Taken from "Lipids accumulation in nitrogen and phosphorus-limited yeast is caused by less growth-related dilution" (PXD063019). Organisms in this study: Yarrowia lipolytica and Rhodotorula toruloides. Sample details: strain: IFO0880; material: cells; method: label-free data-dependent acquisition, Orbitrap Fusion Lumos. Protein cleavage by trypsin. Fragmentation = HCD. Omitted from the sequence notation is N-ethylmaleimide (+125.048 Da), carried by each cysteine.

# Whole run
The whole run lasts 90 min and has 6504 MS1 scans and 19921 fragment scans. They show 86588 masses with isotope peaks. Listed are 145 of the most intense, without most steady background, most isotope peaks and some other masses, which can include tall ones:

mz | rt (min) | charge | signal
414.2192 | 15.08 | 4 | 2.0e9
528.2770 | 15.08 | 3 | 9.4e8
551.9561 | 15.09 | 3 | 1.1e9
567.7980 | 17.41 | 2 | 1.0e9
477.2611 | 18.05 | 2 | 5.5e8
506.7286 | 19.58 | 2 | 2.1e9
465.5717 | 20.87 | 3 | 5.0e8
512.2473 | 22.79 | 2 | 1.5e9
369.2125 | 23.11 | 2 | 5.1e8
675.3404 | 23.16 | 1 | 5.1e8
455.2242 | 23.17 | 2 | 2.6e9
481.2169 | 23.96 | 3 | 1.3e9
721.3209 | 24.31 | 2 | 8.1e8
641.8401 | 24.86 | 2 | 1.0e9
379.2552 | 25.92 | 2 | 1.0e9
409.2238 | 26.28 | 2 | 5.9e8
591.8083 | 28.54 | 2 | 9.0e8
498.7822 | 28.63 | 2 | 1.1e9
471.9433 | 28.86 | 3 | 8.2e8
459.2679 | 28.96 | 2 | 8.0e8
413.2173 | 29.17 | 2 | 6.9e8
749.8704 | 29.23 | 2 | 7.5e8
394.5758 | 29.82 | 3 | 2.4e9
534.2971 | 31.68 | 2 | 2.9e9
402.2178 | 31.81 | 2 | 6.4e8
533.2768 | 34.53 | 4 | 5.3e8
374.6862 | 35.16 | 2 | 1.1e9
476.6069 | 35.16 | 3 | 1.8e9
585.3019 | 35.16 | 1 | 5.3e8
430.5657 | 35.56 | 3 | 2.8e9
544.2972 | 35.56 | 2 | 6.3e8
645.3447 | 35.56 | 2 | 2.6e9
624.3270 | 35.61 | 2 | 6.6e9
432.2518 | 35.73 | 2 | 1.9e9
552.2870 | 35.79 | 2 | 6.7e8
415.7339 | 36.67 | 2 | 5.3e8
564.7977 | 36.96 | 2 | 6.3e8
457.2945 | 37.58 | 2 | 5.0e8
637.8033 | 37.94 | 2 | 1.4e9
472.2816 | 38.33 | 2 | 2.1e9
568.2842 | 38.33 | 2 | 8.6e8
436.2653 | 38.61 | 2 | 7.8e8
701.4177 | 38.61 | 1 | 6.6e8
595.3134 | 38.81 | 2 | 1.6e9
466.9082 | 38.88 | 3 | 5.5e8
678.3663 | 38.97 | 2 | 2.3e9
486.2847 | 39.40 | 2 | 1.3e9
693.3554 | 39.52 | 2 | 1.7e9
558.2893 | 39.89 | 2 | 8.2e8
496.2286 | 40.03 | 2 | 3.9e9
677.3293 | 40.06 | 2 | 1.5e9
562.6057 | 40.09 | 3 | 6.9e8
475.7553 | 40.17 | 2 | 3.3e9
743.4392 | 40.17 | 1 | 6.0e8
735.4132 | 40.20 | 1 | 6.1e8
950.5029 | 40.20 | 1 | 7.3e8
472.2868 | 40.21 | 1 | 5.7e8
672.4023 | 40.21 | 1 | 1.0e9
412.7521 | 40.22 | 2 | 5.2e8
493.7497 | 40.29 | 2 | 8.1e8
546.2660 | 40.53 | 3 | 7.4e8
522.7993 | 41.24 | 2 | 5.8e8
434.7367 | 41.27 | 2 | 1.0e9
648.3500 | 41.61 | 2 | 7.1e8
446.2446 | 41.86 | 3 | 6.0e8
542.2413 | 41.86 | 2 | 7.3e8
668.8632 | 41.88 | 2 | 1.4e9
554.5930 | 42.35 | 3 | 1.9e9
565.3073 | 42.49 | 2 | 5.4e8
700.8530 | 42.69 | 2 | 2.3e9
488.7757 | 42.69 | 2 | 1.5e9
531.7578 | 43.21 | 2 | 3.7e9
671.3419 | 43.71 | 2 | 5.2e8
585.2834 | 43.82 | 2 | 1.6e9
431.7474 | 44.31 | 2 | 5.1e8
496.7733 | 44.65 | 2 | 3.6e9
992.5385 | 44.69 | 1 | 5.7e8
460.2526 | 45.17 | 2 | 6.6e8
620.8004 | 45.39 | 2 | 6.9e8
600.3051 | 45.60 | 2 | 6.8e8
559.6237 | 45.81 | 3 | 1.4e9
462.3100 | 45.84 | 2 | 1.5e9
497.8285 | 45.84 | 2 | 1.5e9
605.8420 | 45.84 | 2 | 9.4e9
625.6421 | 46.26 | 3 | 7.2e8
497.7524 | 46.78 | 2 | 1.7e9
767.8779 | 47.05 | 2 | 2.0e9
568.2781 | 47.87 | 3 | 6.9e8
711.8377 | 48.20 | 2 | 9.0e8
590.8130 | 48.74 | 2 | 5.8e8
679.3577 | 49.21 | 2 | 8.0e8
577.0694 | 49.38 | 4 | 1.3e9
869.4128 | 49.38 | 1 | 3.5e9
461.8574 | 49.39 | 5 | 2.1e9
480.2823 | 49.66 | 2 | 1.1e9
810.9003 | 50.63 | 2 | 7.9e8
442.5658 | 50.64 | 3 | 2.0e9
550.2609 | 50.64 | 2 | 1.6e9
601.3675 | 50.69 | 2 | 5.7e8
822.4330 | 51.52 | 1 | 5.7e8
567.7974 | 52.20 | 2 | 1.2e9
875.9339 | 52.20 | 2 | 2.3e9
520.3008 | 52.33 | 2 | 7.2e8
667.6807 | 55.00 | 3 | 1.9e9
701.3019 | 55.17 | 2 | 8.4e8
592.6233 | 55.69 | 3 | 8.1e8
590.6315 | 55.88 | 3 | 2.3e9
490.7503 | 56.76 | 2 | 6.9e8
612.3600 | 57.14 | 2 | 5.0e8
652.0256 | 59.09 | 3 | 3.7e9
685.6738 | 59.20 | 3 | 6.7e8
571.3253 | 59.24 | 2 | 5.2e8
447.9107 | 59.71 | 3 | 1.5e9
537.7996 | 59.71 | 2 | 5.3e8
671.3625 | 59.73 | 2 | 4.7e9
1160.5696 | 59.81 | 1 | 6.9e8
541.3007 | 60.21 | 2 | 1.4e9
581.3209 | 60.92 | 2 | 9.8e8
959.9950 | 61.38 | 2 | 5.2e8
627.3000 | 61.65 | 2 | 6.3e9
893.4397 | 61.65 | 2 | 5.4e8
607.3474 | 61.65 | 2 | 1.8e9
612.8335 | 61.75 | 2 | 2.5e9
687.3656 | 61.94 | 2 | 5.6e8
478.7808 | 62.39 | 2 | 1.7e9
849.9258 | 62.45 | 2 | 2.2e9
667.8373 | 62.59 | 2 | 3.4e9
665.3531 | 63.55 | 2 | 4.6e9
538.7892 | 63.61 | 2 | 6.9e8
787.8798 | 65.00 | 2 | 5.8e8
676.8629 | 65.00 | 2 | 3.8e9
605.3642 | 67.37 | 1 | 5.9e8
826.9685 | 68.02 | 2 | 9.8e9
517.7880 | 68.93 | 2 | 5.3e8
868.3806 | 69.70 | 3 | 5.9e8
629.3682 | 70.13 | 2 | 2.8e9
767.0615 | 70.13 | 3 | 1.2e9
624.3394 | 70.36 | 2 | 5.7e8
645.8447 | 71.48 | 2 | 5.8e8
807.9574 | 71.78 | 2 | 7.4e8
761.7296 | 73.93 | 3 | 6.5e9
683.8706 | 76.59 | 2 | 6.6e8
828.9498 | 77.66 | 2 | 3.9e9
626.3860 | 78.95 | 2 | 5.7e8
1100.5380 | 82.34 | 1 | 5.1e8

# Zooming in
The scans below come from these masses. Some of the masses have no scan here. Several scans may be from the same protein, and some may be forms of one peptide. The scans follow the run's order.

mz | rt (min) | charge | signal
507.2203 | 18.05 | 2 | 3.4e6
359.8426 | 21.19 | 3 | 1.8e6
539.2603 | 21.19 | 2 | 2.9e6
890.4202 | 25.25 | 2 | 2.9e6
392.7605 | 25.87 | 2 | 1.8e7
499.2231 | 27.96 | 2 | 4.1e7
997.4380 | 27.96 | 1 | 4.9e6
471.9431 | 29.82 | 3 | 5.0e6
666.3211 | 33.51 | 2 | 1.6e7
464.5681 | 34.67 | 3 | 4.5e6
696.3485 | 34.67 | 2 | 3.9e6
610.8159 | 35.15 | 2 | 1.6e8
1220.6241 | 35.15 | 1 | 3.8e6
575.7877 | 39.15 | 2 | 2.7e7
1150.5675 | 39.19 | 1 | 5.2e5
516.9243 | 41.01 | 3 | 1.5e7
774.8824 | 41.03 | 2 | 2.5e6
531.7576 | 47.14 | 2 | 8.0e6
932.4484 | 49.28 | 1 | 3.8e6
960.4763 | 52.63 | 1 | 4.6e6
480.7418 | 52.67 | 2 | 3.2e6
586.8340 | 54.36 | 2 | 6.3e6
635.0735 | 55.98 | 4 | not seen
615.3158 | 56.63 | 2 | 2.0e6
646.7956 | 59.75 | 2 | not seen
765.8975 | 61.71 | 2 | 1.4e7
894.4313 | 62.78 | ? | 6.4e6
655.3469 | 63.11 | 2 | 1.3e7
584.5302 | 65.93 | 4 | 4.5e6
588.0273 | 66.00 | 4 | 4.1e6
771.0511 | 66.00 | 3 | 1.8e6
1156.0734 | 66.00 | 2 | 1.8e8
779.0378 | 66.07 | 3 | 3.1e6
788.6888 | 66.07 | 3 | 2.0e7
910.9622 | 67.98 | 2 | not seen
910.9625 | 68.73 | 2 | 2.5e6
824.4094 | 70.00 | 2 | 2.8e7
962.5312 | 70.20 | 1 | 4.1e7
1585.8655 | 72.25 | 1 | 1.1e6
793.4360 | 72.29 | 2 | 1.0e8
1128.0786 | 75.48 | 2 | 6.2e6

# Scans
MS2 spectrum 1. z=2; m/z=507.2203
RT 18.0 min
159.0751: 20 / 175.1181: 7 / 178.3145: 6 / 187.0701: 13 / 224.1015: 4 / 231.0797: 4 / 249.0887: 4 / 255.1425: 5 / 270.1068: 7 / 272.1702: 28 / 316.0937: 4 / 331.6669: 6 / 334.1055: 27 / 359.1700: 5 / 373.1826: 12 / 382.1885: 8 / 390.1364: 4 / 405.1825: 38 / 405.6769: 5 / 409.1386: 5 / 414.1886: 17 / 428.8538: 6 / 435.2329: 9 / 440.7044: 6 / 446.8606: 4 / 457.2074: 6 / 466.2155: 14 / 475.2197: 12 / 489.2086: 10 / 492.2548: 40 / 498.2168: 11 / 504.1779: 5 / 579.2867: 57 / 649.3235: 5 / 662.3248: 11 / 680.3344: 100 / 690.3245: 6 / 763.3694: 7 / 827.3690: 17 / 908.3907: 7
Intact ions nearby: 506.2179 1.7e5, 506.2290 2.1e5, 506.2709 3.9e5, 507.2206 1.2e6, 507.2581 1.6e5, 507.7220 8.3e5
Proposed sequence: DAM[Oxidation]TSGYPR
Posterior probability: 99%
Alternatives: -
Peaks accounted for: 680.33 y6+; 579.29 y5+; 492.25 y4+; 405.18 y7-H2O++; 272.17 y2+; 334.11 b3+; 159.08 a2+; 414.19 y7++; 827.37 y7+; 187.07 b2+; 475.22 prec-CH4SO++; 498.22 prec-H2O++; 662.32 y6-H2O+; 435.23 y3+; 382.19 y7-CH4SO++; 270.11 b3-CH4SO+; 763.37 y7-CH4SO+; 175.12 y1+; 440.70 y8-H2O++; 331.67 y6-H2O++; 504.18 b5-H2O+; 405.68 y7-NH3++; 255.14 y2-NH3+; 231.08 int M[Oxidation]T-H2O; 249.09 int M[Oxidation]T; 316.09 b3-H2O+

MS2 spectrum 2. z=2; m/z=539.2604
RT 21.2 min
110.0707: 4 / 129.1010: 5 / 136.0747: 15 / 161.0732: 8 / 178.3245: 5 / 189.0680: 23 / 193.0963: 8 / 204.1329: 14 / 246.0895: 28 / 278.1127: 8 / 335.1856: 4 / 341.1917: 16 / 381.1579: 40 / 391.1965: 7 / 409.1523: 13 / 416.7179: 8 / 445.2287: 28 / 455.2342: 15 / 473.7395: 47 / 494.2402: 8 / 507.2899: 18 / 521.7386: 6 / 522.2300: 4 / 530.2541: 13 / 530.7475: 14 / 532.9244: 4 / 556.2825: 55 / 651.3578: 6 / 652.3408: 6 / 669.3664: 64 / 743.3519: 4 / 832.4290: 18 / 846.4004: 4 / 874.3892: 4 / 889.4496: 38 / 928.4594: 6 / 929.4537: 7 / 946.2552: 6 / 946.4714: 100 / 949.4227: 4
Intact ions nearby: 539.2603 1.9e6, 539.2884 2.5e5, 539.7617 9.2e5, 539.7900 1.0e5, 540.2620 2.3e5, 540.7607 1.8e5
Proposed sequence: MGGYLTNHGK
Posterior probability: 99%
Alternatives: -
Peaks accounted for: 946.47 y9+; 669.37 y6+; 556.28 y5+; 473.74 y9++; 381.16 a4+; 889.45 y8+; 445.23 y8++; 246.09 b3+; 189.07 b2+; 832.43 y7+; 341.19 y3+; 455.23 y4+; 136.07 imm(Y); 530.75 prec-NH3++; 204.13 y2+; 409.15 b4+; 530.25 prec-H2O++; 416.72 y7++; 278.11 int GGY; 161.07 a2+; 391.20 int GGYL; 651.36 y6-H2O+; 652.34 y6-NH3+; 928.46 y9-H2O+; 129.10 y1-H2O+; 874.39 b8+; 335.19 y6++; 110.07 imm(H)

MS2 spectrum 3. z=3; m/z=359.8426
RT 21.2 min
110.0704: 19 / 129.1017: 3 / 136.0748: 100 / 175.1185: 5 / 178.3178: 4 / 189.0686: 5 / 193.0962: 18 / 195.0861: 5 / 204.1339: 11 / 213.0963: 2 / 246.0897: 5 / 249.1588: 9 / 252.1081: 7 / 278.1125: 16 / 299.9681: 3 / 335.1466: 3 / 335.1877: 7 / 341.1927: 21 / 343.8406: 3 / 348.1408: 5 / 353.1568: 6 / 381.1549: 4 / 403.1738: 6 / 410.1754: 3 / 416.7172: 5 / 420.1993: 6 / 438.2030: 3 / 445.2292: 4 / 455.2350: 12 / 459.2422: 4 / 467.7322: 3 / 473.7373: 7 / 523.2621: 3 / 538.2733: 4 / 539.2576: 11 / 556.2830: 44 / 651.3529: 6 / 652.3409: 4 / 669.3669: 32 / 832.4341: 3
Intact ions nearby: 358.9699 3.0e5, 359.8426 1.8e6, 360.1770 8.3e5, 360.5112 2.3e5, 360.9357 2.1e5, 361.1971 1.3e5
Same neutral mass as scan 2, at another charge and at about the same time. Shared peaks include that scan's y4+, y5+, y6+, y6++, y7+, y7++, y8++ and y9++.
Proposed sequence: MGGYLTNHGK
Posterior probability: 99%
Alternatives: -
Peaks accounted for: 136.07 imm(Y); 556.28 y5+; 669.37 y6+; 341.19 y3+; 110.07 imm(H); 278.11 int GGY; 455.24 y4+; 204.13 y2+; 539.26 y5-NH3+; 252.11 int NH; 335.19 y6++; 473.74 y9++; 651.35 y6-H2O+; 353.16 int TNH; 416.72 y7++; 195.09 int HG; 246.09 b3+; 189.07 b2+; 652.34 y6-NH3+; 538.27 y5-H2O+; 445.23 y8++; 129.10 y1-H2O+; 410.18 int TNHG; 832.43 y7+; 335.15 int TNH-H2O

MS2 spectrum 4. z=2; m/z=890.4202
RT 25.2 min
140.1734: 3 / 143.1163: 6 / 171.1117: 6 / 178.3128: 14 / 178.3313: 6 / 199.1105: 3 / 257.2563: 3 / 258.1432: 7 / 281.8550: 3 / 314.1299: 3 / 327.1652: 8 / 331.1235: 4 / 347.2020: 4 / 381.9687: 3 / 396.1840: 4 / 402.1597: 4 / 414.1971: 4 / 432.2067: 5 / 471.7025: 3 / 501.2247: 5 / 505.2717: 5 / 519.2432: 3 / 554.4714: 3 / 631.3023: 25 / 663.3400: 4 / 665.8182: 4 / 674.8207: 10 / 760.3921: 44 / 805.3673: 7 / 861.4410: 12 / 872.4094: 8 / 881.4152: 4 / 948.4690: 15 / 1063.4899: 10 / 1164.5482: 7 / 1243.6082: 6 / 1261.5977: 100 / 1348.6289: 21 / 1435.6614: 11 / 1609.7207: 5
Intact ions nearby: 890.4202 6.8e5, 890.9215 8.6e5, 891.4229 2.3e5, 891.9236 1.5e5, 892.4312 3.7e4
Proposed sequence: AVSSSSPTDSTPSASAATR
Posterior probability: 99%
Alternatives: -
Peaks accounted for: 1261.60 y13+; 760.39 y8+; 631.30 y13++; 1348.63 y14+; 948.47 y10+; 861.44 y9+; 1435.66 y15+; 1063.49 y11+; 674.82 y14++; 327.17 b4-H2O+; 1164.55 y12+; 258.14 b3+; 805.37 y17++; 143.12 a2+; 171.11 b2+; 501.22 b6-H2O+; 1609.72 y17+; 505.27 y5+; 432.21 b5+; 665.82 y14-H2O++; 347.20 y3+; 414.20 b5-H2O+; 663.34 y7+; 881.42 prec-H2O++; 519.24 b6+

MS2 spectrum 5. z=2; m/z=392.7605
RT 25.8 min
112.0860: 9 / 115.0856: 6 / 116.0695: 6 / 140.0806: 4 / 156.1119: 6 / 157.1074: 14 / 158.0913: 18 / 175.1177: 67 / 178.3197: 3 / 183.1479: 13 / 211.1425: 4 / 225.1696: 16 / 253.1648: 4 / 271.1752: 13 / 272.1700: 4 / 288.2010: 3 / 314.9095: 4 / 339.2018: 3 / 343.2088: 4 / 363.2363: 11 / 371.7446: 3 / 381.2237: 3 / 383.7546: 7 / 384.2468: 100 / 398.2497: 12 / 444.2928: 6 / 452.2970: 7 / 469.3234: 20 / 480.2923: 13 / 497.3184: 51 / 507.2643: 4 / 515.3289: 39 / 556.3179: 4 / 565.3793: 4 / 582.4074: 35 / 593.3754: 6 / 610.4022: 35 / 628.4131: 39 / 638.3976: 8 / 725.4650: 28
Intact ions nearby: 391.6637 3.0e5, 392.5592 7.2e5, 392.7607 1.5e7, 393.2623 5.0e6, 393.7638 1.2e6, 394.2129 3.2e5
Proposed sequence: RIAGVLR
Posterior probability: 95%
Alternatives: -
Peaks accounted for: 384.25 prec-NH3++; 175.12 y1+; 497.32 b5+; 515.33 y5+; 628.41 y6+; 582.41 a6+; 610.40 b6+; 469.32 a5+; 158.09 y1-NH3+; 157.11 y1-H2O+; 271.18 y2-NH3+; 480.29 b5-NH3+; 398.25 b4+; 112.09 imm(R-NH3); 383.75 prec-H2O++; 593.38 b6-NH3+; 444.29 y4+; 253.16 b2-NH3+; 381.22 b4-NH3+; 288.20 y2+

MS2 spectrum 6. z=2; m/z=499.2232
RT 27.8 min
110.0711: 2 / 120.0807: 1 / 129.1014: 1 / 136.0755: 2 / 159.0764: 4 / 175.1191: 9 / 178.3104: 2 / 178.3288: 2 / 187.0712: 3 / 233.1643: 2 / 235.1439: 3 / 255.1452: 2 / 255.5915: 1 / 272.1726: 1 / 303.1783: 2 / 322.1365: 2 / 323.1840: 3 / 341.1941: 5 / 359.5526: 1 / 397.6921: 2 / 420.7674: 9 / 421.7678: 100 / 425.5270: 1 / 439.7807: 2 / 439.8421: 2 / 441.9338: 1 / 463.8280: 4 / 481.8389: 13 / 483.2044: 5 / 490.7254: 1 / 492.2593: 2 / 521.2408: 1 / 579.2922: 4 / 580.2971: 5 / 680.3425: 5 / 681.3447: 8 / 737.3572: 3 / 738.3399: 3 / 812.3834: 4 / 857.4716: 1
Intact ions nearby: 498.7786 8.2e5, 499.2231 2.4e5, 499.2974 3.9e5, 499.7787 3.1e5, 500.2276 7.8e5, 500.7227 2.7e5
Relative to scan 1, the neutral mass is about 15.99 Da lighter. Shared peaks include that scan's b2+, y1+, y2+, y4+, y5+ and y6+.
Proposed sequence: DAMTSGYPR
Posterior probability: 90%
Alternatives: -
Peaks accounted for: 175.12 y1+; 680.34 y6+; 159.08 a2+; 579.29 y5+; 187.07 b2+; 492.26 y4+; 136.08 imm(Y); 255.15 y2-NH3+; 272.17 y2+

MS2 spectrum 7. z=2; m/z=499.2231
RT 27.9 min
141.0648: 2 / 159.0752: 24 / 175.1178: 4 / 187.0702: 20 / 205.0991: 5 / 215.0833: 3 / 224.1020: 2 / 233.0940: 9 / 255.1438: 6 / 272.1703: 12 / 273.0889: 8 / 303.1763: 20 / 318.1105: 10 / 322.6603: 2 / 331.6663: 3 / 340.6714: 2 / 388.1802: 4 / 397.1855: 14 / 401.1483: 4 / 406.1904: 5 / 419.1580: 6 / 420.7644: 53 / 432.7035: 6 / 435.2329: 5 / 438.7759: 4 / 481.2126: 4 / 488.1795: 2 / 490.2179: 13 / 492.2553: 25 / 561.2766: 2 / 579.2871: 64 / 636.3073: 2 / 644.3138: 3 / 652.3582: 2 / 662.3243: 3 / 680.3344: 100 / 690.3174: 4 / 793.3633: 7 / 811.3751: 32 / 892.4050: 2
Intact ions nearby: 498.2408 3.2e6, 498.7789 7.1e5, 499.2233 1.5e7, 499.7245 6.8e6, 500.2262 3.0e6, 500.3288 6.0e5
Same precursor as scan 6 and at about the same time. Shared peaks include scan 6's b2+, y1+, y2+, y4+, y5+ and y6+.
Proposed sequence: DAMTSGYPR
Posterior probability: 99%
Alternatives: -
Peaks accounted for: 680.33 y6+; 579.29 y5+; 811.38 y7+; 492.26 y4+; 159.08 a2+; 187.07 b2+; 397.19 y7-H2O++; 490.22 prec-H2O++; 272.17 y2+; 318.11 b3+; 233.09 int MT; 793.36 y7-H2O+; 255.14 y2-NH3+; 419.16 b4+; 432.70 y8-H2O++; 205.10 int MT-CO; 406.19 y7++; 435.23 y3+; 175.12 y1+; 401.15 b4-H2O+; 662.32 y6-H2O+; 215.08 int MT-H2O; 331.67 y6-H2O++; 488.18 b5-H2O+; 561.28 y5-H2O+; 340.67 y6++

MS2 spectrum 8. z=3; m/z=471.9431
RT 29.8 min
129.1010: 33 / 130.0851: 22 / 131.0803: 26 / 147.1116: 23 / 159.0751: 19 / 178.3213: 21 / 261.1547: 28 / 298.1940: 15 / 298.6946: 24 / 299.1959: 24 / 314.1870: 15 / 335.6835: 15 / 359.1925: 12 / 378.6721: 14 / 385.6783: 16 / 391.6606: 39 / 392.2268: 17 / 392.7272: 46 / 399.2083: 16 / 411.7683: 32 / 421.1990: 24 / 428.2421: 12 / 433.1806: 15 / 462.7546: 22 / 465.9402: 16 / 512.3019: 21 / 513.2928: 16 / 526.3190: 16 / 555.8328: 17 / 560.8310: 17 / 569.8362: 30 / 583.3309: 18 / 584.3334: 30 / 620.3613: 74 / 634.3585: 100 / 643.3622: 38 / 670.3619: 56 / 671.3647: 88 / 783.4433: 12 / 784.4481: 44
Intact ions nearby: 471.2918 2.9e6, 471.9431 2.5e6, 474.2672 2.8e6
Proposed sequence: unassigned

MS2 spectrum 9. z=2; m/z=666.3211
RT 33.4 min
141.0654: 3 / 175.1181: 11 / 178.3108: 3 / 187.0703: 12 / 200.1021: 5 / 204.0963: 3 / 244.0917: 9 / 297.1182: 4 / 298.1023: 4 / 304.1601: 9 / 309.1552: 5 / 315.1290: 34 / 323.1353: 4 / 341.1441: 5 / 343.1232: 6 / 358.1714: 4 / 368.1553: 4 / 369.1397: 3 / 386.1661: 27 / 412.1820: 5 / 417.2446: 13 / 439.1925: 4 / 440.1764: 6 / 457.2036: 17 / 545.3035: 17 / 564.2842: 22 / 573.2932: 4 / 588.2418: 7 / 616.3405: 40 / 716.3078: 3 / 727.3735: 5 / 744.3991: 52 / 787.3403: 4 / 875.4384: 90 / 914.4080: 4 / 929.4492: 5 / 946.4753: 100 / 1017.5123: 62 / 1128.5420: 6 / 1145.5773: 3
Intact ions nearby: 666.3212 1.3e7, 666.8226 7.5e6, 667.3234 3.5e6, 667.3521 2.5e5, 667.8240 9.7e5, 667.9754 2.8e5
Proposed sequence: ADQAAMQAQLER
Posterior probability: 99%
Alternatives: -
Peaks accounted for: 946.48 y8+; 875.44 y7+; 1017.51 y9+; 744.40 y6+; 616.34 y5+; 315.13 b3+; 386.17 b4+; 564.28 y10-H2O++; 457.20 b5+; 545.30 y4+; 417.24 y3+; 187.07 b2+; 175.12 y1+; 244.09 int DQ; 304.16 y2+; 588.24 b6+; 440.18 b5-NH3+; 1128.54 y10-NH3+; 929.45 y8-NH3+; 200.10 int QA; 727.37 y6-NH3+; 439.19 b5-H2O+; 787.34 b8+; 573.29 y10++; 297.12 b3-H2O+; 368.16 b4-H2O+; 298.10 b3-NH3+; 358.17 a4+; 369.14 b4-NH3+; 716.31 b7+; 1145.58 y10+

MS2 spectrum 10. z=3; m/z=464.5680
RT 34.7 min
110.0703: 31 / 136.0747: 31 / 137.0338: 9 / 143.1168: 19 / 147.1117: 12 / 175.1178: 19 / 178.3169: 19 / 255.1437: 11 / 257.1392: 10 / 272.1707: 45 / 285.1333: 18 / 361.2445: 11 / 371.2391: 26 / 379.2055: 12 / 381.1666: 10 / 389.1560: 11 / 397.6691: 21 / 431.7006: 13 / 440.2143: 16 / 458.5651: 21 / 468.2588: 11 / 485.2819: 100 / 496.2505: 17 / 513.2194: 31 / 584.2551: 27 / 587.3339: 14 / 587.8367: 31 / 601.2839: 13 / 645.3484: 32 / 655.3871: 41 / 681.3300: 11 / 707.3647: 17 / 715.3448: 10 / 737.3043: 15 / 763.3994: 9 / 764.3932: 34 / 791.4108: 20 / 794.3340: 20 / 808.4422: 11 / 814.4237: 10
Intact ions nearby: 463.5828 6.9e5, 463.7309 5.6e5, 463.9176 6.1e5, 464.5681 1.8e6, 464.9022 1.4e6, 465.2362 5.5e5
Proposed sequence: HFNNAH[Oxidation]GINVPR
Posterior probability: 90%
Alternatives: -
Peaks accounted for: 485.28 y4+; 272.17 y2+; 655.39 y6+; 513.22 b4+; 110.07 imm(H); 584.26 b5+; 371.24 y3+; 397.67 b7++; 458.57 prec-H2O+++; 791.41 y7-NH3+; 794.33 b7+; 175.12 y1+; 285.13 b2+; 737.30 b6+; 808.44 y7+; 389.16 b7-NH3++; 468.26 y4-NH3+; 255.14 y2-NH3+; 257.14 a2+; 381.17 b3-H2O+

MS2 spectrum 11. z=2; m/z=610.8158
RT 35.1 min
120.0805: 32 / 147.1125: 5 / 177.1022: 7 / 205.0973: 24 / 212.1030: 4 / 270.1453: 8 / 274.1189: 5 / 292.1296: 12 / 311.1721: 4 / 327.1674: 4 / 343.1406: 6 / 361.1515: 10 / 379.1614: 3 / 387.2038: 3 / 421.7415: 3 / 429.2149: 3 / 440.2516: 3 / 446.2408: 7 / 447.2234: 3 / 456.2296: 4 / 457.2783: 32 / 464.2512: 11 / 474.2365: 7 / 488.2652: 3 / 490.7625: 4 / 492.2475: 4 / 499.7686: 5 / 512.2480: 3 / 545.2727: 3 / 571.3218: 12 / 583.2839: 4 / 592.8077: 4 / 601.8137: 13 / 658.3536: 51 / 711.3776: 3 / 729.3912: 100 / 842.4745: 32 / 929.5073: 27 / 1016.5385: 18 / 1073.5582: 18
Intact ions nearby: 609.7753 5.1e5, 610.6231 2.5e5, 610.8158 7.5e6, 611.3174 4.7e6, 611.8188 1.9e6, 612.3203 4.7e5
Proposed sequence: FGSSLASNPNVK
Posterior probability: 99%
Alternatives: -
Peaks accounted for: 729.39 y7+; 658.35 y6+; 842.47 y8+; 457.28 y4+; 120.08 imm(F); 929.51 y9+; 205.10 b2+; 1073.56 y11+; 1016.54 y10+; 601.81 prec-H2O++; 292.13 b3+; 571.32 y5+; 464.25 a5+; 361.15 b4-H2O+; 474.24 b5-H2O+; 177.10 a2+; 147.11 y1+; 274.12 b3-H2O+; 499.77 y10-H2O++; 492.25 b5+; 311.17 int PNV; 212.10 int NP; 421.74 y8++; 711.38 y7-H2O+; 440.25 y4-NH3+; 379.16 b4+; 545.27 b6-H2O+

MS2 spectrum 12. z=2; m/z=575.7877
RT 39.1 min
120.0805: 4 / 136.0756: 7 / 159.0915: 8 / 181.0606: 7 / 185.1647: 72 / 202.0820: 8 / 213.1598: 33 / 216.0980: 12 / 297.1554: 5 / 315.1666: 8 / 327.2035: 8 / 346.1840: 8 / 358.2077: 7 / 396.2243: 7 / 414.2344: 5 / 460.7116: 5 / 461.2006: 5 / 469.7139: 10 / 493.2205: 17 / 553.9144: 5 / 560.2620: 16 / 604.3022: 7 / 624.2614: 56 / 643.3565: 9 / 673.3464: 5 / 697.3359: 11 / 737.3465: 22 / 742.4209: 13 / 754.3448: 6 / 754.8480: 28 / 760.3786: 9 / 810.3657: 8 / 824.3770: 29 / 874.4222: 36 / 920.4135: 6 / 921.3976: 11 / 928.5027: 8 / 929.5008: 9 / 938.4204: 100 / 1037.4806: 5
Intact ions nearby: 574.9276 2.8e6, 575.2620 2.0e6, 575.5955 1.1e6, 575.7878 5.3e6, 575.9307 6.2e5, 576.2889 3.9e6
Proposed sequence: LVNSLMM[Oxidation]NGR
Posterior probability: 98%
Alternatives: -
Peaks accounted for: 938.42 y8+; 185.16 a2+; 624.26 y5+; 874.42 y8-CH4SO+; 213.16 b2+; 824.38 y7+; 737.35 y6+; 493.22 y4+; 560.26 y5-CH4SO+; 921.40 y8-NH3+; 469.71 y8++; 760.38 y7-CH4SO+; 327.20 b3+; 315.17 int NSL; 202.08 int NS; 346.18 y3+; 396.22 b4-H2O+; 920.41 y8-H2O+; 1037.48 y9+; 673.35 y6-CH4SO+; 414.23 b4+; 461.20 y8-NH3++; 460.71 y8-H2O++; 297.16 int NSL-H2O

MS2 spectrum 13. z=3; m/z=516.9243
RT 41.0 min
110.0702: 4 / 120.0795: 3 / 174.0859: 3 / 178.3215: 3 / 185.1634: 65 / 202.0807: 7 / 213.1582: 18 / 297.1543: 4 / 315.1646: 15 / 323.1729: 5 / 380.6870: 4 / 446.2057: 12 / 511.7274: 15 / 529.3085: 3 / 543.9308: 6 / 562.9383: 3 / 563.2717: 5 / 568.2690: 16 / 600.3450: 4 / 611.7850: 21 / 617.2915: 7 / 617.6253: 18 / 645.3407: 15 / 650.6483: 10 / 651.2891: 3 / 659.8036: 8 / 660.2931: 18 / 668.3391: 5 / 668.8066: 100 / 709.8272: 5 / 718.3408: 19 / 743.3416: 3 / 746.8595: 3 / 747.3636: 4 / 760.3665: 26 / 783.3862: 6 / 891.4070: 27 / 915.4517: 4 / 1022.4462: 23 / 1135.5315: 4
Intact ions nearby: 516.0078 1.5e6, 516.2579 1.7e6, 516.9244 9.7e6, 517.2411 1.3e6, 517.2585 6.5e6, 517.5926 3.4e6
Compared with scan 12, this peptide measures about 398.19 Da heavier. The peaks in common include scan 12's b2+. Shifted by that mass, divided by the ion's charge: that scan's y4+ to 891.41 (y8+ here), y5+ to 1022.45 (y9+ here), y6+ to 1135.53 (y10+ here), y8++ to 668.81 (y12++ here).
Proposed sequence: LVNSLMMN[Deamidated]GRNNGK
Posterior probability: 99%
Alternatives: -
Peaks accounted for: 668.81 y12++; 185.16 a2+; 891.41 y8+; 760.37 y7+; 1022.45 y9+; 611.79 y11++; 718.34 y13++; 213.16 b2+; 660.29 y12-NH3++; 568.27 y10++; 315.16 int NSL; 511.73 y9++; 645.34 y6+; 446.21 y8++; 659.80 y12-H2O++; 202.08 int NS; 709.83 y13-NH3++; 323.17 y6++; 380.69 y7++; 297.15 int NSL-H2O; 1135.53 y10+; 743.34 y7-NH3+; 174.09 int NS-CO

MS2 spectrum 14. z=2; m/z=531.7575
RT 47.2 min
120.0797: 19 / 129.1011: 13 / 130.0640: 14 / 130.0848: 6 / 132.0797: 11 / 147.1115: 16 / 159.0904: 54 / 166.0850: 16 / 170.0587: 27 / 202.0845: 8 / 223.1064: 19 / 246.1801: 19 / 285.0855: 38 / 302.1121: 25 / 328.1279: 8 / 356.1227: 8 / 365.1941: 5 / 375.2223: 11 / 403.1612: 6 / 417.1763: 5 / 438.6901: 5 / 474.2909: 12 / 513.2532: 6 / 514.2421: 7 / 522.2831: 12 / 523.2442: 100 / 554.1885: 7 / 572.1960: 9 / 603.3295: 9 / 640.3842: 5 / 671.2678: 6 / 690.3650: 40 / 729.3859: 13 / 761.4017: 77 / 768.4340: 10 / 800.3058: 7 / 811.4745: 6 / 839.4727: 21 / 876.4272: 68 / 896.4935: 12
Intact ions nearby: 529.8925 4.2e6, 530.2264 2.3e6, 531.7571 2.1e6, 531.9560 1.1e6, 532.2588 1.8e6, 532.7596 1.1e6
Proposed sequence: WDASEVEVK
Posterior probability: 99%
Alternatives: -
Peaks accounted for: 523.24 prec-NH3++; 761.40 y7+; 876.43 y8+; 159.09 imm(W); 690.37 y6+; 302.11 b2+; 246.18 y2+; 147.11 y1+; 129.10 y1-H2O+; 474.29 y4+; 375.22 y3+; 603.33 y5+; 130.08 y1-NH3+

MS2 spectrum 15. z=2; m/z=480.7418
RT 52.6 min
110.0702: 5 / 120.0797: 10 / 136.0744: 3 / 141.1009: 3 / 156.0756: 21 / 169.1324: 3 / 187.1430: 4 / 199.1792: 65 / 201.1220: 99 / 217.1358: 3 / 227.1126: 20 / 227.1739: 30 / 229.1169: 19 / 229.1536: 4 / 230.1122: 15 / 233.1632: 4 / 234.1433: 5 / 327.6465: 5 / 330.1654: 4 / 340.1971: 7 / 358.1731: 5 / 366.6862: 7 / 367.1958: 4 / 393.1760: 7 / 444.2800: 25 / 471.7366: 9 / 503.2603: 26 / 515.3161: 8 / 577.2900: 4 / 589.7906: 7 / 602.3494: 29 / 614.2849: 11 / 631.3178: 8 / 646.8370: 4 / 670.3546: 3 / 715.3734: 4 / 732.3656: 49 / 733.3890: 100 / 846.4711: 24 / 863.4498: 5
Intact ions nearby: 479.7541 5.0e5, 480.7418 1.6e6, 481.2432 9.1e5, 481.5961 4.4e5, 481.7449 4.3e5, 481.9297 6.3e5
Proposed sequence: DITQYIAH
Posterior probability: 99%
Alternatives: -
Peaks accounted for: 201.12 a2+; 732.37 y6+; 503.26 y4+; 156.08 y1+; 227.11 y2+; 229.12 b2+; 230.11 int TQ; 614.28 y5-NH3+; 471.74 prec-H2O++; 631.32 y5+; 393.18 int TQY; 340.20 y3+; 366.69 y6++; 110.07 imm(H); 358.17 y6-NH3++; 330.17 b3+; 136.07 imm(Y)

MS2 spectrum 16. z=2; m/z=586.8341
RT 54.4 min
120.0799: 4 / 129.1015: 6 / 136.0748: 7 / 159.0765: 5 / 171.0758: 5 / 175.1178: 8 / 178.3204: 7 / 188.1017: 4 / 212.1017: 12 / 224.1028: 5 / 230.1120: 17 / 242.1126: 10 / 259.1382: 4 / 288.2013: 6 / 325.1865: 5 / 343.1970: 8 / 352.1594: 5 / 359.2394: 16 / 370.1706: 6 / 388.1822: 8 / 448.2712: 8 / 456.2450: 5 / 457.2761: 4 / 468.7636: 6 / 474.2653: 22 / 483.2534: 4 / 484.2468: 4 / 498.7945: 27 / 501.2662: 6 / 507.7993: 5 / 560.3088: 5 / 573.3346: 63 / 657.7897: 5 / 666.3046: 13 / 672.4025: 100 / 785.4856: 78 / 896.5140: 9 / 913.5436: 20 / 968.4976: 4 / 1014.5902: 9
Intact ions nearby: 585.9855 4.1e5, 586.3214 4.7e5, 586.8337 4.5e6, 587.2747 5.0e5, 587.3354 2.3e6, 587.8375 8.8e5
Proposed sequence: ASTQLVVDAIR
Posterior probability: 99%
Alternatives: -
Peaks accounted for: 672.40 y6+; 785.49 y7+; 573.33 y5+; 498.79 y9-H2O++; 474.27 y4+; 913.54 y8+; 230.11 int TQ; 359.24 y3+; 212.10 int TQ-H2O; 242.11 b3-H2O+; 1014.59 y9+; 896.51 y8-NH3+; 448.27 y8-H2O++; 388.18 b4+; 343.20 int TQL; 175.12 y1+; 501.27 b5+; 370.17 b4-H2O+; 288.20 y2+; 159.08 b2+; 325.19 int TQL-H2O; 507.80 y9++; 457.28 y8++; 483.25 b5-H2O+

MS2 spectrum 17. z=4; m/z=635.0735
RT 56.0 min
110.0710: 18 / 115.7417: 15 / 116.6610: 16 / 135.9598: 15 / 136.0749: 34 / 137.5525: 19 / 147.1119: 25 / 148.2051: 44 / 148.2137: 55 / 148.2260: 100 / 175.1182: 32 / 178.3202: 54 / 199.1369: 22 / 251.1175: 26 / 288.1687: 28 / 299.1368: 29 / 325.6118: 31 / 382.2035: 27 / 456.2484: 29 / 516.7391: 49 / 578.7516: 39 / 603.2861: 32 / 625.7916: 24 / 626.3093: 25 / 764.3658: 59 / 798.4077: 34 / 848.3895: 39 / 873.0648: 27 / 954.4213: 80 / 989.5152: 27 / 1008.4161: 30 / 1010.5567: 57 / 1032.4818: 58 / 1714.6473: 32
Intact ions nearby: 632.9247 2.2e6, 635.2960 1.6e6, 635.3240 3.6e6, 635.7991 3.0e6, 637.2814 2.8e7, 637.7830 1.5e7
Proposed sequence: RPHIMYIVPVGQNPSGSTMPAER
Posterior probability: 90%
Alternatives: -
Peaks accounted for: 764.37 y15++; 1032.48 y10+; 1010.56 b8+; 516.74 y10++; 848.39 y8+; 136.07 imm(Y); 798.41 b6+; 603.29 y5+; 175.12 y1+; 456.25 b7++; 110.07 imm(H)

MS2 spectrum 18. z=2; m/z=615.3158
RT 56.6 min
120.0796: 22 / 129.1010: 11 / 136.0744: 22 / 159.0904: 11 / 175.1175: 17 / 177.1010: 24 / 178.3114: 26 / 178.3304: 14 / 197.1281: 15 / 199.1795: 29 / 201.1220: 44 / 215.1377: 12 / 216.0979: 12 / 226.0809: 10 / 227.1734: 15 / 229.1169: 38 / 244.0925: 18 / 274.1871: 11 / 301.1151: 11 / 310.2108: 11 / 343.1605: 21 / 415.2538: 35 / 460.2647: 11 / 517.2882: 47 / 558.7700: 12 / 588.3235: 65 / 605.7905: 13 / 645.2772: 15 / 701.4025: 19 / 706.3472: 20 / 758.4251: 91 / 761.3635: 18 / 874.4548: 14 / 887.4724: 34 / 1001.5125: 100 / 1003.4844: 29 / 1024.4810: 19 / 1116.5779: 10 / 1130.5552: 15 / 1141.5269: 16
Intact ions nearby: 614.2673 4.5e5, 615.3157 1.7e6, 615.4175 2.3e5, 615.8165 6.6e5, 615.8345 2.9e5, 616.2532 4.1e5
Proposed sequence: VENEGLAGWVR
Posterior probability: 99%
Alternatives: -
Peaks accounted for: 1001.51 y9+; 758.43 y7+; 588.32 y5+; 517.29 y4+; 201.12 a2+; 229.12 b2+; 887.47 y8+; 343.16 b3+; 701.40 y6+; 244.09 int EN; 175.12 y1+; 1130.56 y10+; 216.10 int EN-CO; 159.09 imm(W); 460.26 y3+; 274.19 y2+; 301.12 int NEG; 226.08 int EN-H2O

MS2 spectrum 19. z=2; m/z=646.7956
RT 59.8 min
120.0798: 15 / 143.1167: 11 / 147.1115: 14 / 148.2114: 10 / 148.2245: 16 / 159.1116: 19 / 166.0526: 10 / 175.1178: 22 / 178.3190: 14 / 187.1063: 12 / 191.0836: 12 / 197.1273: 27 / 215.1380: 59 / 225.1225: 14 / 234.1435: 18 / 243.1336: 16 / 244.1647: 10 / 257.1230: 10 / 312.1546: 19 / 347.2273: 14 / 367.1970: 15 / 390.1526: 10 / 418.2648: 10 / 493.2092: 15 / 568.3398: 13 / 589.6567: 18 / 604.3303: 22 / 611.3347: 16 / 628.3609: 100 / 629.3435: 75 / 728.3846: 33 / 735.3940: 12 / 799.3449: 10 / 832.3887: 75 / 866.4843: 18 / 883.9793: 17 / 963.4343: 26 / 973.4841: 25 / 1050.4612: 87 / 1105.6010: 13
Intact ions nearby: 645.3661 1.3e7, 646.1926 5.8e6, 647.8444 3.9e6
Proposed sequence: ELSMCDAALSK
Posterior probability: 99%
Alternatives: -
Peaks accounted for: 1050.46 y9+; 832.39 y7+; 215.14 a2+; 963.43 y8+; 604.33 y6+; 312.15 b3-H2O+; 234.14 y2+; 243.13 b2+; 347.23 y3+; 225.12 b2-H2O+; 147.11 y1+; 418.26 y4+

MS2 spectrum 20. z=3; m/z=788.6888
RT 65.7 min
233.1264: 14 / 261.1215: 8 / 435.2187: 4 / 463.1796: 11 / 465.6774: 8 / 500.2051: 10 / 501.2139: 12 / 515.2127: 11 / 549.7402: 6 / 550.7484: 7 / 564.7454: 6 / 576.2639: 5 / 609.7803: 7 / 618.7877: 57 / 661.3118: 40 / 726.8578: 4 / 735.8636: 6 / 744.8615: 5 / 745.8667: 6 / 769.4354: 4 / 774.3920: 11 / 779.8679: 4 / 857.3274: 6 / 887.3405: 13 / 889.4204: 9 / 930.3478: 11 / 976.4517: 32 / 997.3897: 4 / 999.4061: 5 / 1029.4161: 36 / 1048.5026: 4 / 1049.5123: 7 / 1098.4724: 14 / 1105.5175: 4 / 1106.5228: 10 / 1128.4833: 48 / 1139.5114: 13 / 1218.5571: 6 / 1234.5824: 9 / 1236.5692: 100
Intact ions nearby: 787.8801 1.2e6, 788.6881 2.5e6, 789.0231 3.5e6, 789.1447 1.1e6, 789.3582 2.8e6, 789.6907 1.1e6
Proposed sequence: IQPPSPEQVVPYSDLPESSNK, carrying an iron(III) ion in place of three protons (+52.911 Da) at an undetermined site
Posterior probability: 40%
Alternatives: none of these (60%)
Peaks accounted for: 1236.57 y11+; 618.79 y11++; 1128.48 b10+; 661.31 y6+; 1029.42 b9+; 976.45 y9+; 233.13 int PY-CO; 1139.51 y10+; 930.35 b8+; 774.39 y7+; 463.18 int PYSD; 889.42 y8+; 261.12 int PY; 609.78 y11-H2O++; 1218.56 y11-H2O+; 576.26 int PYSDL; 435.22 y4+

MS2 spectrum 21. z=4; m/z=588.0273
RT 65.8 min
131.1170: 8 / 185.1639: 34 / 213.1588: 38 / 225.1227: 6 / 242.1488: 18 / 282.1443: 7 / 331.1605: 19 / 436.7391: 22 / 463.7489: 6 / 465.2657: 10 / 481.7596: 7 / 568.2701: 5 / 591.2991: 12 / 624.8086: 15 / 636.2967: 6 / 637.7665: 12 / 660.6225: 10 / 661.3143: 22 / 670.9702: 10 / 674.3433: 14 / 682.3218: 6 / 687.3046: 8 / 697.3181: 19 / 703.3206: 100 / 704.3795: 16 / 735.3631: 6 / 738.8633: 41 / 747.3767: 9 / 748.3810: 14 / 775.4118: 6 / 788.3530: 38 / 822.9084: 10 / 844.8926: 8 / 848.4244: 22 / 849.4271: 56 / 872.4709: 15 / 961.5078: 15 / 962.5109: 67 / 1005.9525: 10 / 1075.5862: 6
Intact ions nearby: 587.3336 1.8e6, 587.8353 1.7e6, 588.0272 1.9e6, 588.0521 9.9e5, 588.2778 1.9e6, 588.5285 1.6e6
Proposed sequence: IQPPSPEQVVPYSDLPESSNK with a calcium ion in place of two protons (+37.947 Da); the site is not settled
Posterior probability: 40%
Alternatives: none of these (60%)
Peaks accounted for: 661.31 y6+; 331.16 y6++; 242.15 b2+; 637.77 y11++; 1005.95 y18++; 687.30 y12++; 225.12 b2-NH3+; 1075.59 b10+

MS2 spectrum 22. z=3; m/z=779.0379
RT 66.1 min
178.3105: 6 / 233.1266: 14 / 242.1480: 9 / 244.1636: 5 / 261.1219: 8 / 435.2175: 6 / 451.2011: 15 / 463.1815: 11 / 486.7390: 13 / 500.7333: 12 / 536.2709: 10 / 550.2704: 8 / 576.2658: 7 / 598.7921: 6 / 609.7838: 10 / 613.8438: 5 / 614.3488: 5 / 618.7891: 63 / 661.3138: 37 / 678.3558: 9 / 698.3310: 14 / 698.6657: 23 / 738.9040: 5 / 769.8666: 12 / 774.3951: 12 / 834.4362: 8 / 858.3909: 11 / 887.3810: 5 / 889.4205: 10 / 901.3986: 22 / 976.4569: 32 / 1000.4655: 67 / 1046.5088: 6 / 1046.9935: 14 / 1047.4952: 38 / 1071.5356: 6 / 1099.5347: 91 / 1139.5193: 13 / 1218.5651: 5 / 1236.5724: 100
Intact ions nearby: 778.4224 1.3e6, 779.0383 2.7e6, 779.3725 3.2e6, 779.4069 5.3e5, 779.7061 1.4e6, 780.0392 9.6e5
Proposed sequence: IQPPSPEQVVPYSDLPESSNK plus an aluminium ion in place of three protons (+23.958 Da), site not determined
Posterior probability: 90%
Alternatives: -
Peaks accounted for: 1236.57 y11+; 1099.53 b10+; 1000.47 b9+; 618.79 y11++; 661.31 y6+; 976.46 y9+; 901.40 b8+; 233.13 int PY-CO; 1139.52 y10+; 774.40 y7+; 858.39 y15++; 463.18 int PYSD; 609.78 y11-H2O++; 889.42 y8+; 242.15 b2+; 261.12 int PY; 576.27 int PYSDL; 1071.54 a10+; 435.22 y4+; 1218.57 y11-H2O+

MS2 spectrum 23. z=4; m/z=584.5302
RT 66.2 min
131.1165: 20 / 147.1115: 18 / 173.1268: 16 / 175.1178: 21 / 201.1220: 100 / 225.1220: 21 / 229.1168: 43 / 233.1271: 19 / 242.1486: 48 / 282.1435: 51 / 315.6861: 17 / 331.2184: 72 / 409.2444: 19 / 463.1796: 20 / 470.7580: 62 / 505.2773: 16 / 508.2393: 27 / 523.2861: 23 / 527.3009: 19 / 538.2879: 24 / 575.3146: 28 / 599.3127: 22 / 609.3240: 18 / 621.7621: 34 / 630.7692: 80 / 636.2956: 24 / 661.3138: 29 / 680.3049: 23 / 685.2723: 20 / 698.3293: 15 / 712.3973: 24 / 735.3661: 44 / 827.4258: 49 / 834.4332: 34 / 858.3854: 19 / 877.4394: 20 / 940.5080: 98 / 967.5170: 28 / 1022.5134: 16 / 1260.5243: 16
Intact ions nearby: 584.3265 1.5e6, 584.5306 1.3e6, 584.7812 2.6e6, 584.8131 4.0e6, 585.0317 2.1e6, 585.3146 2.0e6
Proposed sequence: IQPPSPEQVVPYSDLPESSNK with an aluminium ion in place of three protons (+23.958 Da) (unlocalised)
Posterior probability: 40%
Alternatives: none of these (60%)
Peaks accounted for: 630.77 y11++; 282.14 int PPS; 242.15 b2+; 621.76 y11-H2O++; 661.31 y6+; 508.24 int PPSPE; 636.30 int PPSPEQ; 680.30 y12++; 523.29 b5+; 225.12 b2-NH3+; 877.44 b8+; 858.39 y15++; 147.11 y1+; 1260.52 y11+; 505.28 b5-H2O+

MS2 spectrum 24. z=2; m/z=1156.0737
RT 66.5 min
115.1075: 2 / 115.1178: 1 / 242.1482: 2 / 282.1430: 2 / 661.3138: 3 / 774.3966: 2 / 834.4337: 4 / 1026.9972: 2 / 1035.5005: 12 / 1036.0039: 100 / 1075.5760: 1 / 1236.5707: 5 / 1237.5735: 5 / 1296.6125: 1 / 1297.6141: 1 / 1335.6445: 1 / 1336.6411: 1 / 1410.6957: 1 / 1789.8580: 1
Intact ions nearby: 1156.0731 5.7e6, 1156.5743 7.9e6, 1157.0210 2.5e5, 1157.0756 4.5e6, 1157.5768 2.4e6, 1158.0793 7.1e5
Compared with scan 22, the neutral mass is about 23.96 Da lighter. Recurring here: scan 22's b2+, y6+, y7+ and y11+. Moved by the same mass: scan 22's b10+ to 1075.58.
Proposed sequence: IQPPSPEQVVPYSDLPESSNK
Posterior probability: 90%
Alternatives: -
Peaks accounted for: 1035.50 y19++; 1237.57 y11+ isotope; 1236.57 y11+; 661.31 y6+; 1027.00 y19-NH3++; 242.15 b2+; 774.40 y7+; 1336.64 y12+ isotope; 1075.58 b10+; 1335.64 y12+

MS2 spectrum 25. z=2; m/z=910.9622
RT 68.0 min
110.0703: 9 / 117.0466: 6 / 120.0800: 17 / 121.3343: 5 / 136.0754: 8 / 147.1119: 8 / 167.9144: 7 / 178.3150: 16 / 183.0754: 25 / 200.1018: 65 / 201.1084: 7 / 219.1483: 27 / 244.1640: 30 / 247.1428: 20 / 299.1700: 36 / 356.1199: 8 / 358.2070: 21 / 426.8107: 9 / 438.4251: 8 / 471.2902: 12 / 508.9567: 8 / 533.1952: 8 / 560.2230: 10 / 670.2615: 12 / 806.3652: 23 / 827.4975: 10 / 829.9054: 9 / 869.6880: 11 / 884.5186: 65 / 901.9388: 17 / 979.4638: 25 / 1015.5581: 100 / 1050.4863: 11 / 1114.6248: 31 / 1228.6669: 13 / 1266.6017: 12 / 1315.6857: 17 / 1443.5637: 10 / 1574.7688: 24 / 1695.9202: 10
Proposed sequence: VFSGDSNVMGGSLVLNPK
Posterior probability: 99%
Alternatives: -
Peaks accounted for: 1015.56 y10+; 884.52 y9+; 1114.62 y11+; 244.16 y2+; 219.15 a2+; 1574.77 y16+; 806.37 b8+; 358.21 y3+; 247.14 b2+; 1315.69 y13+; 120.08 imm(F); 1228.67 y12+; 471.29 y4+; 827.50 y8+; 147.11 y1+

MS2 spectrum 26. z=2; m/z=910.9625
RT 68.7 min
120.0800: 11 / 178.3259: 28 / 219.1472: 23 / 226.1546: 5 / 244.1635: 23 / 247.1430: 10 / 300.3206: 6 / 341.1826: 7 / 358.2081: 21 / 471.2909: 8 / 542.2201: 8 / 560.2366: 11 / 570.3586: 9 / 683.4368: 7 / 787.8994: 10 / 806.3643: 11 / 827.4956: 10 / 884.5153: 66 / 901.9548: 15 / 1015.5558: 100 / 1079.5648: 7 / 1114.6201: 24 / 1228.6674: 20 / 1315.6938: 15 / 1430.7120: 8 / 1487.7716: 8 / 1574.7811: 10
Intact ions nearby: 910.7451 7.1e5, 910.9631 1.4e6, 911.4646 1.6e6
The same precursor as scan 25. The peaks in common include that scan's y4+, y8+, y9+, y10+, y11+, y12+, y13+ and y16+.
Proposed sequence: VFSGDSNVMGGSLVLNPK
Posterior probability: 99%
Alternatives: -
Peaks accounted for: 1015.56 y10+; 884.52 y9+; 1114.62 y11+; 219.15 a2+; 244.16 y2+; 358.21 y3+; 1228.67 y12+; 1315.69 y13+; 901.95 prec-H2O++; 806.36 b8+; 120.08 imm(F); 827.50 y8+; 787.90 y16++; 1574.78 y16+; 247.14 b2+; 570.36 y5+; 1430.71 y14+; 471.29 y4+; 683.44 y6+; 341.18 y3-NH3+; 226.15 y2-H2O+

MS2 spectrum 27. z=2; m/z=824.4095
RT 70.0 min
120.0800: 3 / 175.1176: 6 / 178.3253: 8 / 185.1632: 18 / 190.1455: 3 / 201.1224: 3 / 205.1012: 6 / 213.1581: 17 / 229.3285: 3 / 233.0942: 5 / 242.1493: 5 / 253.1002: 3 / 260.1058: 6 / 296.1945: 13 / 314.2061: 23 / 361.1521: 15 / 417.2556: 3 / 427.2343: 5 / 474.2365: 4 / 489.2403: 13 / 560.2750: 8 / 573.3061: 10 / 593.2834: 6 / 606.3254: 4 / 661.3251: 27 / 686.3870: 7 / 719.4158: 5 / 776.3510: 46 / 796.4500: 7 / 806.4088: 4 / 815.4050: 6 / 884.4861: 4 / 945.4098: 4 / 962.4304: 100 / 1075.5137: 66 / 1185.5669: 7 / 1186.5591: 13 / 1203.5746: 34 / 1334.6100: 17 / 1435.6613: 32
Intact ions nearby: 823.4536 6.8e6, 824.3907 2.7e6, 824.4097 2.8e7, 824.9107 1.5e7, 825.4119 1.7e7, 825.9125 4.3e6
Proposed sequence: LVTMQLWDTAGQER
Posterior probability: 99%
Alternatives: -
Peaks accounted for: 962.43 y8+; 1075.51 y9+; 776.35 y7+; 1203.57 y10+; 1435.66 y12+; 661.33 y6+; 314.21 b3+; 185.16 a2+; 1334.61 y11+; 213.16 b2+; 361.15 int TMQ; 489.24 y4+; 296.19 b3-H2O+; 573.31 b5+; 560.28 y5+; 686.39 b6+; 1185.57 y10-H2O+; 815.41 prec-H2O++; 205.10 int TM-CO; 593.28 y10-H2O++; 260.11 int MQ; 175.12 y1+; 233.09 int TM; 427.23 b4-H2O+; 242.15 int QL; 945.41 y8-NH3+; 474.24 int TMQL; 201.12 int VT

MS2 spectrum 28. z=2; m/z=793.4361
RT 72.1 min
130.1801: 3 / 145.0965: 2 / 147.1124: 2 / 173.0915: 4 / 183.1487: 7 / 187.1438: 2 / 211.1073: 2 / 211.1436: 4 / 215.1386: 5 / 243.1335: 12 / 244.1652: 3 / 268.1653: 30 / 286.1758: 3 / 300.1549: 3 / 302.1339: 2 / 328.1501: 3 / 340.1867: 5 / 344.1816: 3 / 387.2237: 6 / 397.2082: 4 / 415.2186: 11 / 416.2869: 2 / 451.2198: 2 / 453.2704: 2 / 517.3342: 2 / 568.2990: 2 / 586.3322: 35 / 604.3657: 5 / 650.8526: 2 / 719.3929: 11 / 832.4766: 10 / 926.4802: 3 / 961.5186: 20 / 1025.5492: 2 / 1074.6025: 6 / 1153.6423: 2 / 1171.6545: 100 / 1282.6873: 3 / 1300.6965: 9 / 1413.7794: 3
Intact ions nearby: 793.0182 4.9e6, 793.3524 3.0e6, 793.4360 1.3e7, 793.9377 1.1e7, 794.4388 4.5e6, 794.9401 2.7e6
Proposed sequence: ATLEPIEIDSTGLVK
Posterior probability: 99%
Alternatives: -
Peaks accounted for: 1171.65 y11+; 586.33 y11++; 268.17 b3-H2O+; 961.52 y9+; 243.13 int LE; 415.22 b4+; 719.39 y7+; 832.48 y8+; 1300.70 y12+; 183.15 int PI-CO; 1074.60 y10+; 387.22 a4+; 604.37 y6+; 340.19 int LEP; 215.14 int TL; 173.09 b2+; 211.14 int PI; 397.21 b4-H2O+; 1282.69 y12-H2O+; 286.18 b3+; 344.18 int TLE; 1413.78 y13+; 453.27 int LEPI; 145.10 a2+; 568.30 int PIEID; 1153.64 y11-H2O+; 416.29 y4+; 147.11 y1+; 650.85 y12++; 517.33 y5+; 187.14 int TL-CO

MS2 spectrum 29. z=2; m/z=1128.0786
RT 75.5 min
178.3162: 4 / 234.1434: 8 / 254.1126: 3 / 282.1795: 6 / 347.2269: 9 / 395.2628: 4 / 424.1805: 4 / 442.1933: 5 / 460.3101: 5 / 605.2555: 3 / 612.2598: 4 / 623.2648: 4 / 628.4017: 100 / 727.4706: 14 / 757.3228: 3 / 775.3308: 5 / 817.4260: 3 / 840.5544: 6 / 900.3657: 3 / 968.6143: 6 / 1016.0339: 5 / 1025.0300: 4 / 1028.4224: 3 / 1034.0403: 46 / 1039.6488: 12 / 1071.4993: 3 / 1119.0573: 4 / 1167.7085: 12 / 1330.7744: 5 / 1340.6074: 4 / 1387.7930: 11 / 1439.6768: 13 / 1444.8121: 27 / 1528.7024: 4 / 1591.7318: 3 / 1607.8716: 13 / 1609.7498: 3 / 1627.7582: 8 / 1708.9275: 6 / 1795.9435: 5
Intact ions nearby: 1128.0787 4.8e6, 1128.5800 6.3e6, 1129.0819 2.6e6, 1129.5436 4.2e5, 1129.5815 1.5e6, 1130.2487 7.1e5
Proposed sequence: STPSSSTYGGYQAQLVPALLSK
Posterior probability: 99%
Alternatives: -
Peaks accounted for: 628.40 y6+; 1034.04 y20++; 1444.81 y14+; 727.47 y7+; 1607.87 y15+; 1167.71 y11+; 1039.65 y10+; 1387.79 y13+; 347.23 y3+; 1627.76 b16+; 234.14 y2+; 968.61 y9+; 840.55 y8+; 282.18 int PAL; 1708.93 y16+; 442.19 b5-H2O+; 460.31 y4+; 1330.77 y12+; 1795.94 y17+; 1528.70 b15+; 395.26 int PALL; 623.26 int PSSSTY; 1025.03 y20-H2O++; 1609.75 b16-H2O+

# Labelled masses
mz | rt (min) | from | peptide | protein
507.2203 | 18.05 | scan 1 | DAM[Oxidation]TSGYPR | Putative cystathionine gamma-synthase (A0A0K3CQE2)
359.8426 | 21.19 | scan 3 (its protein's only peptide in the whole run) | MGGYLTNHGK | 5'-3' exoribonuclease (A0A0K3CBL7) (rests on one peptide)
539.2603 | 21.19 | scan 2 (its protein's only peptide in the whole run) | MGGYLTNHGK | 5'-3' exoribonuclease (A0A0K3CBL7) (rests on one peptide)
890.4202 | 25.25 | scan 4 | AVSSSSPTDSTPSASAATR | Putative cystathionine gamma-synthase (A0A0K3CQE2)
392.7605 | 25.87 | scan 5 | RIAGVLR | Putative cystathionine gamma-synthase (A0A0K3CQE2)
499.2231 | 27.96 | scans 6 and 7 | DAMTSGYPR | Putative cystathionine gamma-synthase (A0A0K3CQE2)
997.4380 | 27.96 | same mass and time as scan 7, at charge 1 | DAMTSGYPR | Putative cystathionine gamma-synthase (A0A0K3CQE2)
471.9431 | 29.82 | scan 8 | unassigned | -
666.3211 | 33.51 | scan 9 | ADQAAMQAQLER | FGENESH: predicted gene_16.127 protein (A0A0K3CRV6)
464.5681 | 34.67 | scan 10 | HFNNAH[Oxidation]GINVPR | UTP--glucose-1-phosphate uridylyltransferase (A0A0K3CVX1)
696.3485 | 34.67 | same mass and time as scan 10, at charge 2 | HFNNAH[Oxidation]GINVPR | UTP--glucose-1-phosphate uridylyltransferase (A0A0K3CVX1)
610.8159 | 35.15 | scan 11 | FGSSLASNPNVK | UTP--glucose-1-phosphate uridylyltransferase (A0A0K3CVX1)
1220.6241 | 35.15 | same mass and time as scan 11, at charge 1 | FGSSLASNPNVK | UTP--glucose-1-phosphate uridylyltransferase (A0A0K3CVX1)
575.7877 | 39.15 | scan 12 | LVNSLMM[Oxidation]NGR | 40S ribosomal protein s5 (A0A511KD00)
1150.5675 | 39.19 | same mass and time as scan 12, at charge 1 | LVNSLMM[Oxidation]NGR | 40S ribosomal protein s5 (A0A511KD00)
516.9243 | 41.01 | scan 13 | LVNSLMMN[Deamidated]GRNNGK | 40S ribosomal protein s5 (A0A511KD00)
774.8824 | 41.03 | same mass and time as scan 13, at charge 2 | LVNSLMMN[Deamidated]GRNNGK | 40S ribosomal protein s5 (A0A511KD00)
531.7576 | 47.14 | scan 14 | WDASEVEVK | 40S ribosomal protein s5 (A0A511KD00)
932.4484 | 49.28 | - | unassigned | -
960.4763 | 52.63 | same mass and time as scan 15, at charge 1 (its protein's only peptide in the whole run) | DITQYIAH | BY PROTMAP: gi|472582353|gb|EMS20045.1| calcofluor white hypersensitive protein [Rhodosporidium toruloides NP11] gi|647400258|emb|CDR45558.1| RHTO0S11e01970g1_1 [Rhodosporidium toruloides] (A0A0K3CA62) (rests on one peptide)
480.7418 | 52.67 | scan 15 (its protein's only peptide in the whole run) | DITQYIAH | BY PROTMAP: gi|472582353|gb|EMS20045.1| calcofluor white hypersensitive protein [Rhodosporidium toruloides NP11] gi|647400258|emb|CDR45558.1| RHTO0S11e01970g1_1 [Rhodosporidium toruloides] (A0A0K3CA62) (rests on one peptide)
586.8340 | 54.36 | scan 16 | ASTQLVVDAIR | dynamin GTPase (A0A511KQ26)
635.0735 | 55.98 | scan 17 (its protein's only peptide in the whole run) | RPHIMYIVPVGQNPSGSTMPAER | Pyridoxal phosphate-dependent transferase (A0A0K3CCW5) (rests on one peptide)
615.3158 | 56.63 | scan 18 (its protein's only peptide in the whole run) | VENEGLAGWVR | Fe2OG dioxygenase domain-containing protein (A0A2T0ADK6) (rests on one peptide)
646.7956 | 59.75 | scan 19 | ELSMCDAALSK | dynamin GTPase (A0A511KQ26)
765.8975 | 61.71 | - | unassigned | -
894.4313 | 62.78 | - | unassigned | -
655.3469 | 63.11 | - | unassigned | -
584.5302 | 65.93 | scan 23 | IQPPSPEQVVPYSDLPESSNK with an aluminium ion in place of three protons (+23.958 Da); the site is not settled (only a guess) | UTP--glucose-1-phosphate uridylyltransferase (A0A0K3CVX1), if the peptide is right
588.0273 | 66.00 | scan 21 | IQPPSPEQVVPYSDLPESSNK plus a calcium ion in place of two protons (+37.947 Da), site not determined (only a guess) | UTP--glucose-1-phosphate uridylyltransferase (A0A0K3CVX1), if the peptide is right
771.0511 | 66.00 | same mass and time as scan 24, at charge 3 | IQPPSPEQVVPYSDLPESSNK | UTP--glucose-1-phosphate uridylyltransferase (A0A0K3CVX1)
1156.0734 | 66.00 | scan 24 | IQPPSPEQVVPYSDLPESSNK | UTP--glucose-1-phosphate uridylyltransferase (A0A0K3CVX1)
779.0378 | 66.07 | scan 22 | IQPPSPEQVVPYSDLPESSNK plus an aluminium ion in place of three protons (+23.958 Da), site not determined | UTP--glucose-1-phosphate uridylyltransferase (A0A0K3CVX1)
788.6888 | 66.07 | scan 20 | IQPPSPEQVVPYSDLPESSNK and an iron(III) ion in place of three protons (+52.911 Da), position not fixed by the fragments (only a guess) | UTP--glucose-1-phosphate uridylyltransferase (A0A0K3CVX1), if the peptide is right
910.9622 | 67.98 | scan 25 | VFSGDSNVMGGSLVLNPK | Putative cystathionine gamma-synthase (A0A0K3CQE2)
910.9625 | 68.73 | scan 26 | VFSGDSNVMGGSLVLNPK | Putative cystathionine gamma-synthase (A0A0K3CQE2)
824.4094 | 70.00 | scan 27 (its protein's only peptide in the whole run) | LVTMQLWDTAGQER | RHTO0S10e06502g1_1 (A0A061B732) (rests on one peptide)
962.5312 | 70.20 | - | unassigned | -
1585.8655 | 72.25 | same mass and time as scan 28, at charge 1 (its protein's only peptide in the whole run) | ATLEPIEIDSTGLVK | Putative Phosphoadenylyl-sulfate reductase Thioredoxin (A0A0K3CRW2) (rests on one peptide)
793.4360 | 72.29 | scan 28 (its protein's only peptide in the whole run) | ATLEPIEIDSTGLVK | Putative Phosphoadenylyl-sulfate reductase Thioredoxin (A0A0K3CRW2) (rests on one peptide)
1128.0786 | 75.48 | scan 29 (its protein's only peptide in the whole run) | STPSSSTYGGYQAQLVPALLSK | BY PROTMAP: gi|647400045|emb|CDR45150.1| RHTO0S10e05556g1_1 [Rhodosporidium toruloides] (A0A0K3CJP9) (rests on one peptide)

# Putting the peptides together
- Scans 1, 4, 5, 6, 7, 25 and 26: 4 peptides of Putative cystathionine gamma-synthase (FGENESH: predicted gene_16.105, A0A0K3CQE2). These scans cover residues 49-57, 116-134, 366-372 and 541-558 of its 774 residues.
- Scans 10, 11, 22 and 24: 3 peptides of UTP--glucose-1-phosphate uridylyltransferase (FGENESH: predicted gene_17.195, A0A0K3CVX1). These scans cover residues 76-96, 366-377 and 717-728 of its 1046 residues. Scans 20, 21 and 23 may belong here too.
- Scans 12, 13 and 14: 3 peptides of 40S ribosomal protein s5 (Rt10032_c05g2268, A0A511KD00). These scans cover residues 52-60 and 99-112 of its 231 residues.
- Scans 16 and 19: 2 peptides of dynamin GTPase (Rt10032_c21g6494, A0A511KQ26). These scans cover residues 648-658 and 731-741 of its 950 residues.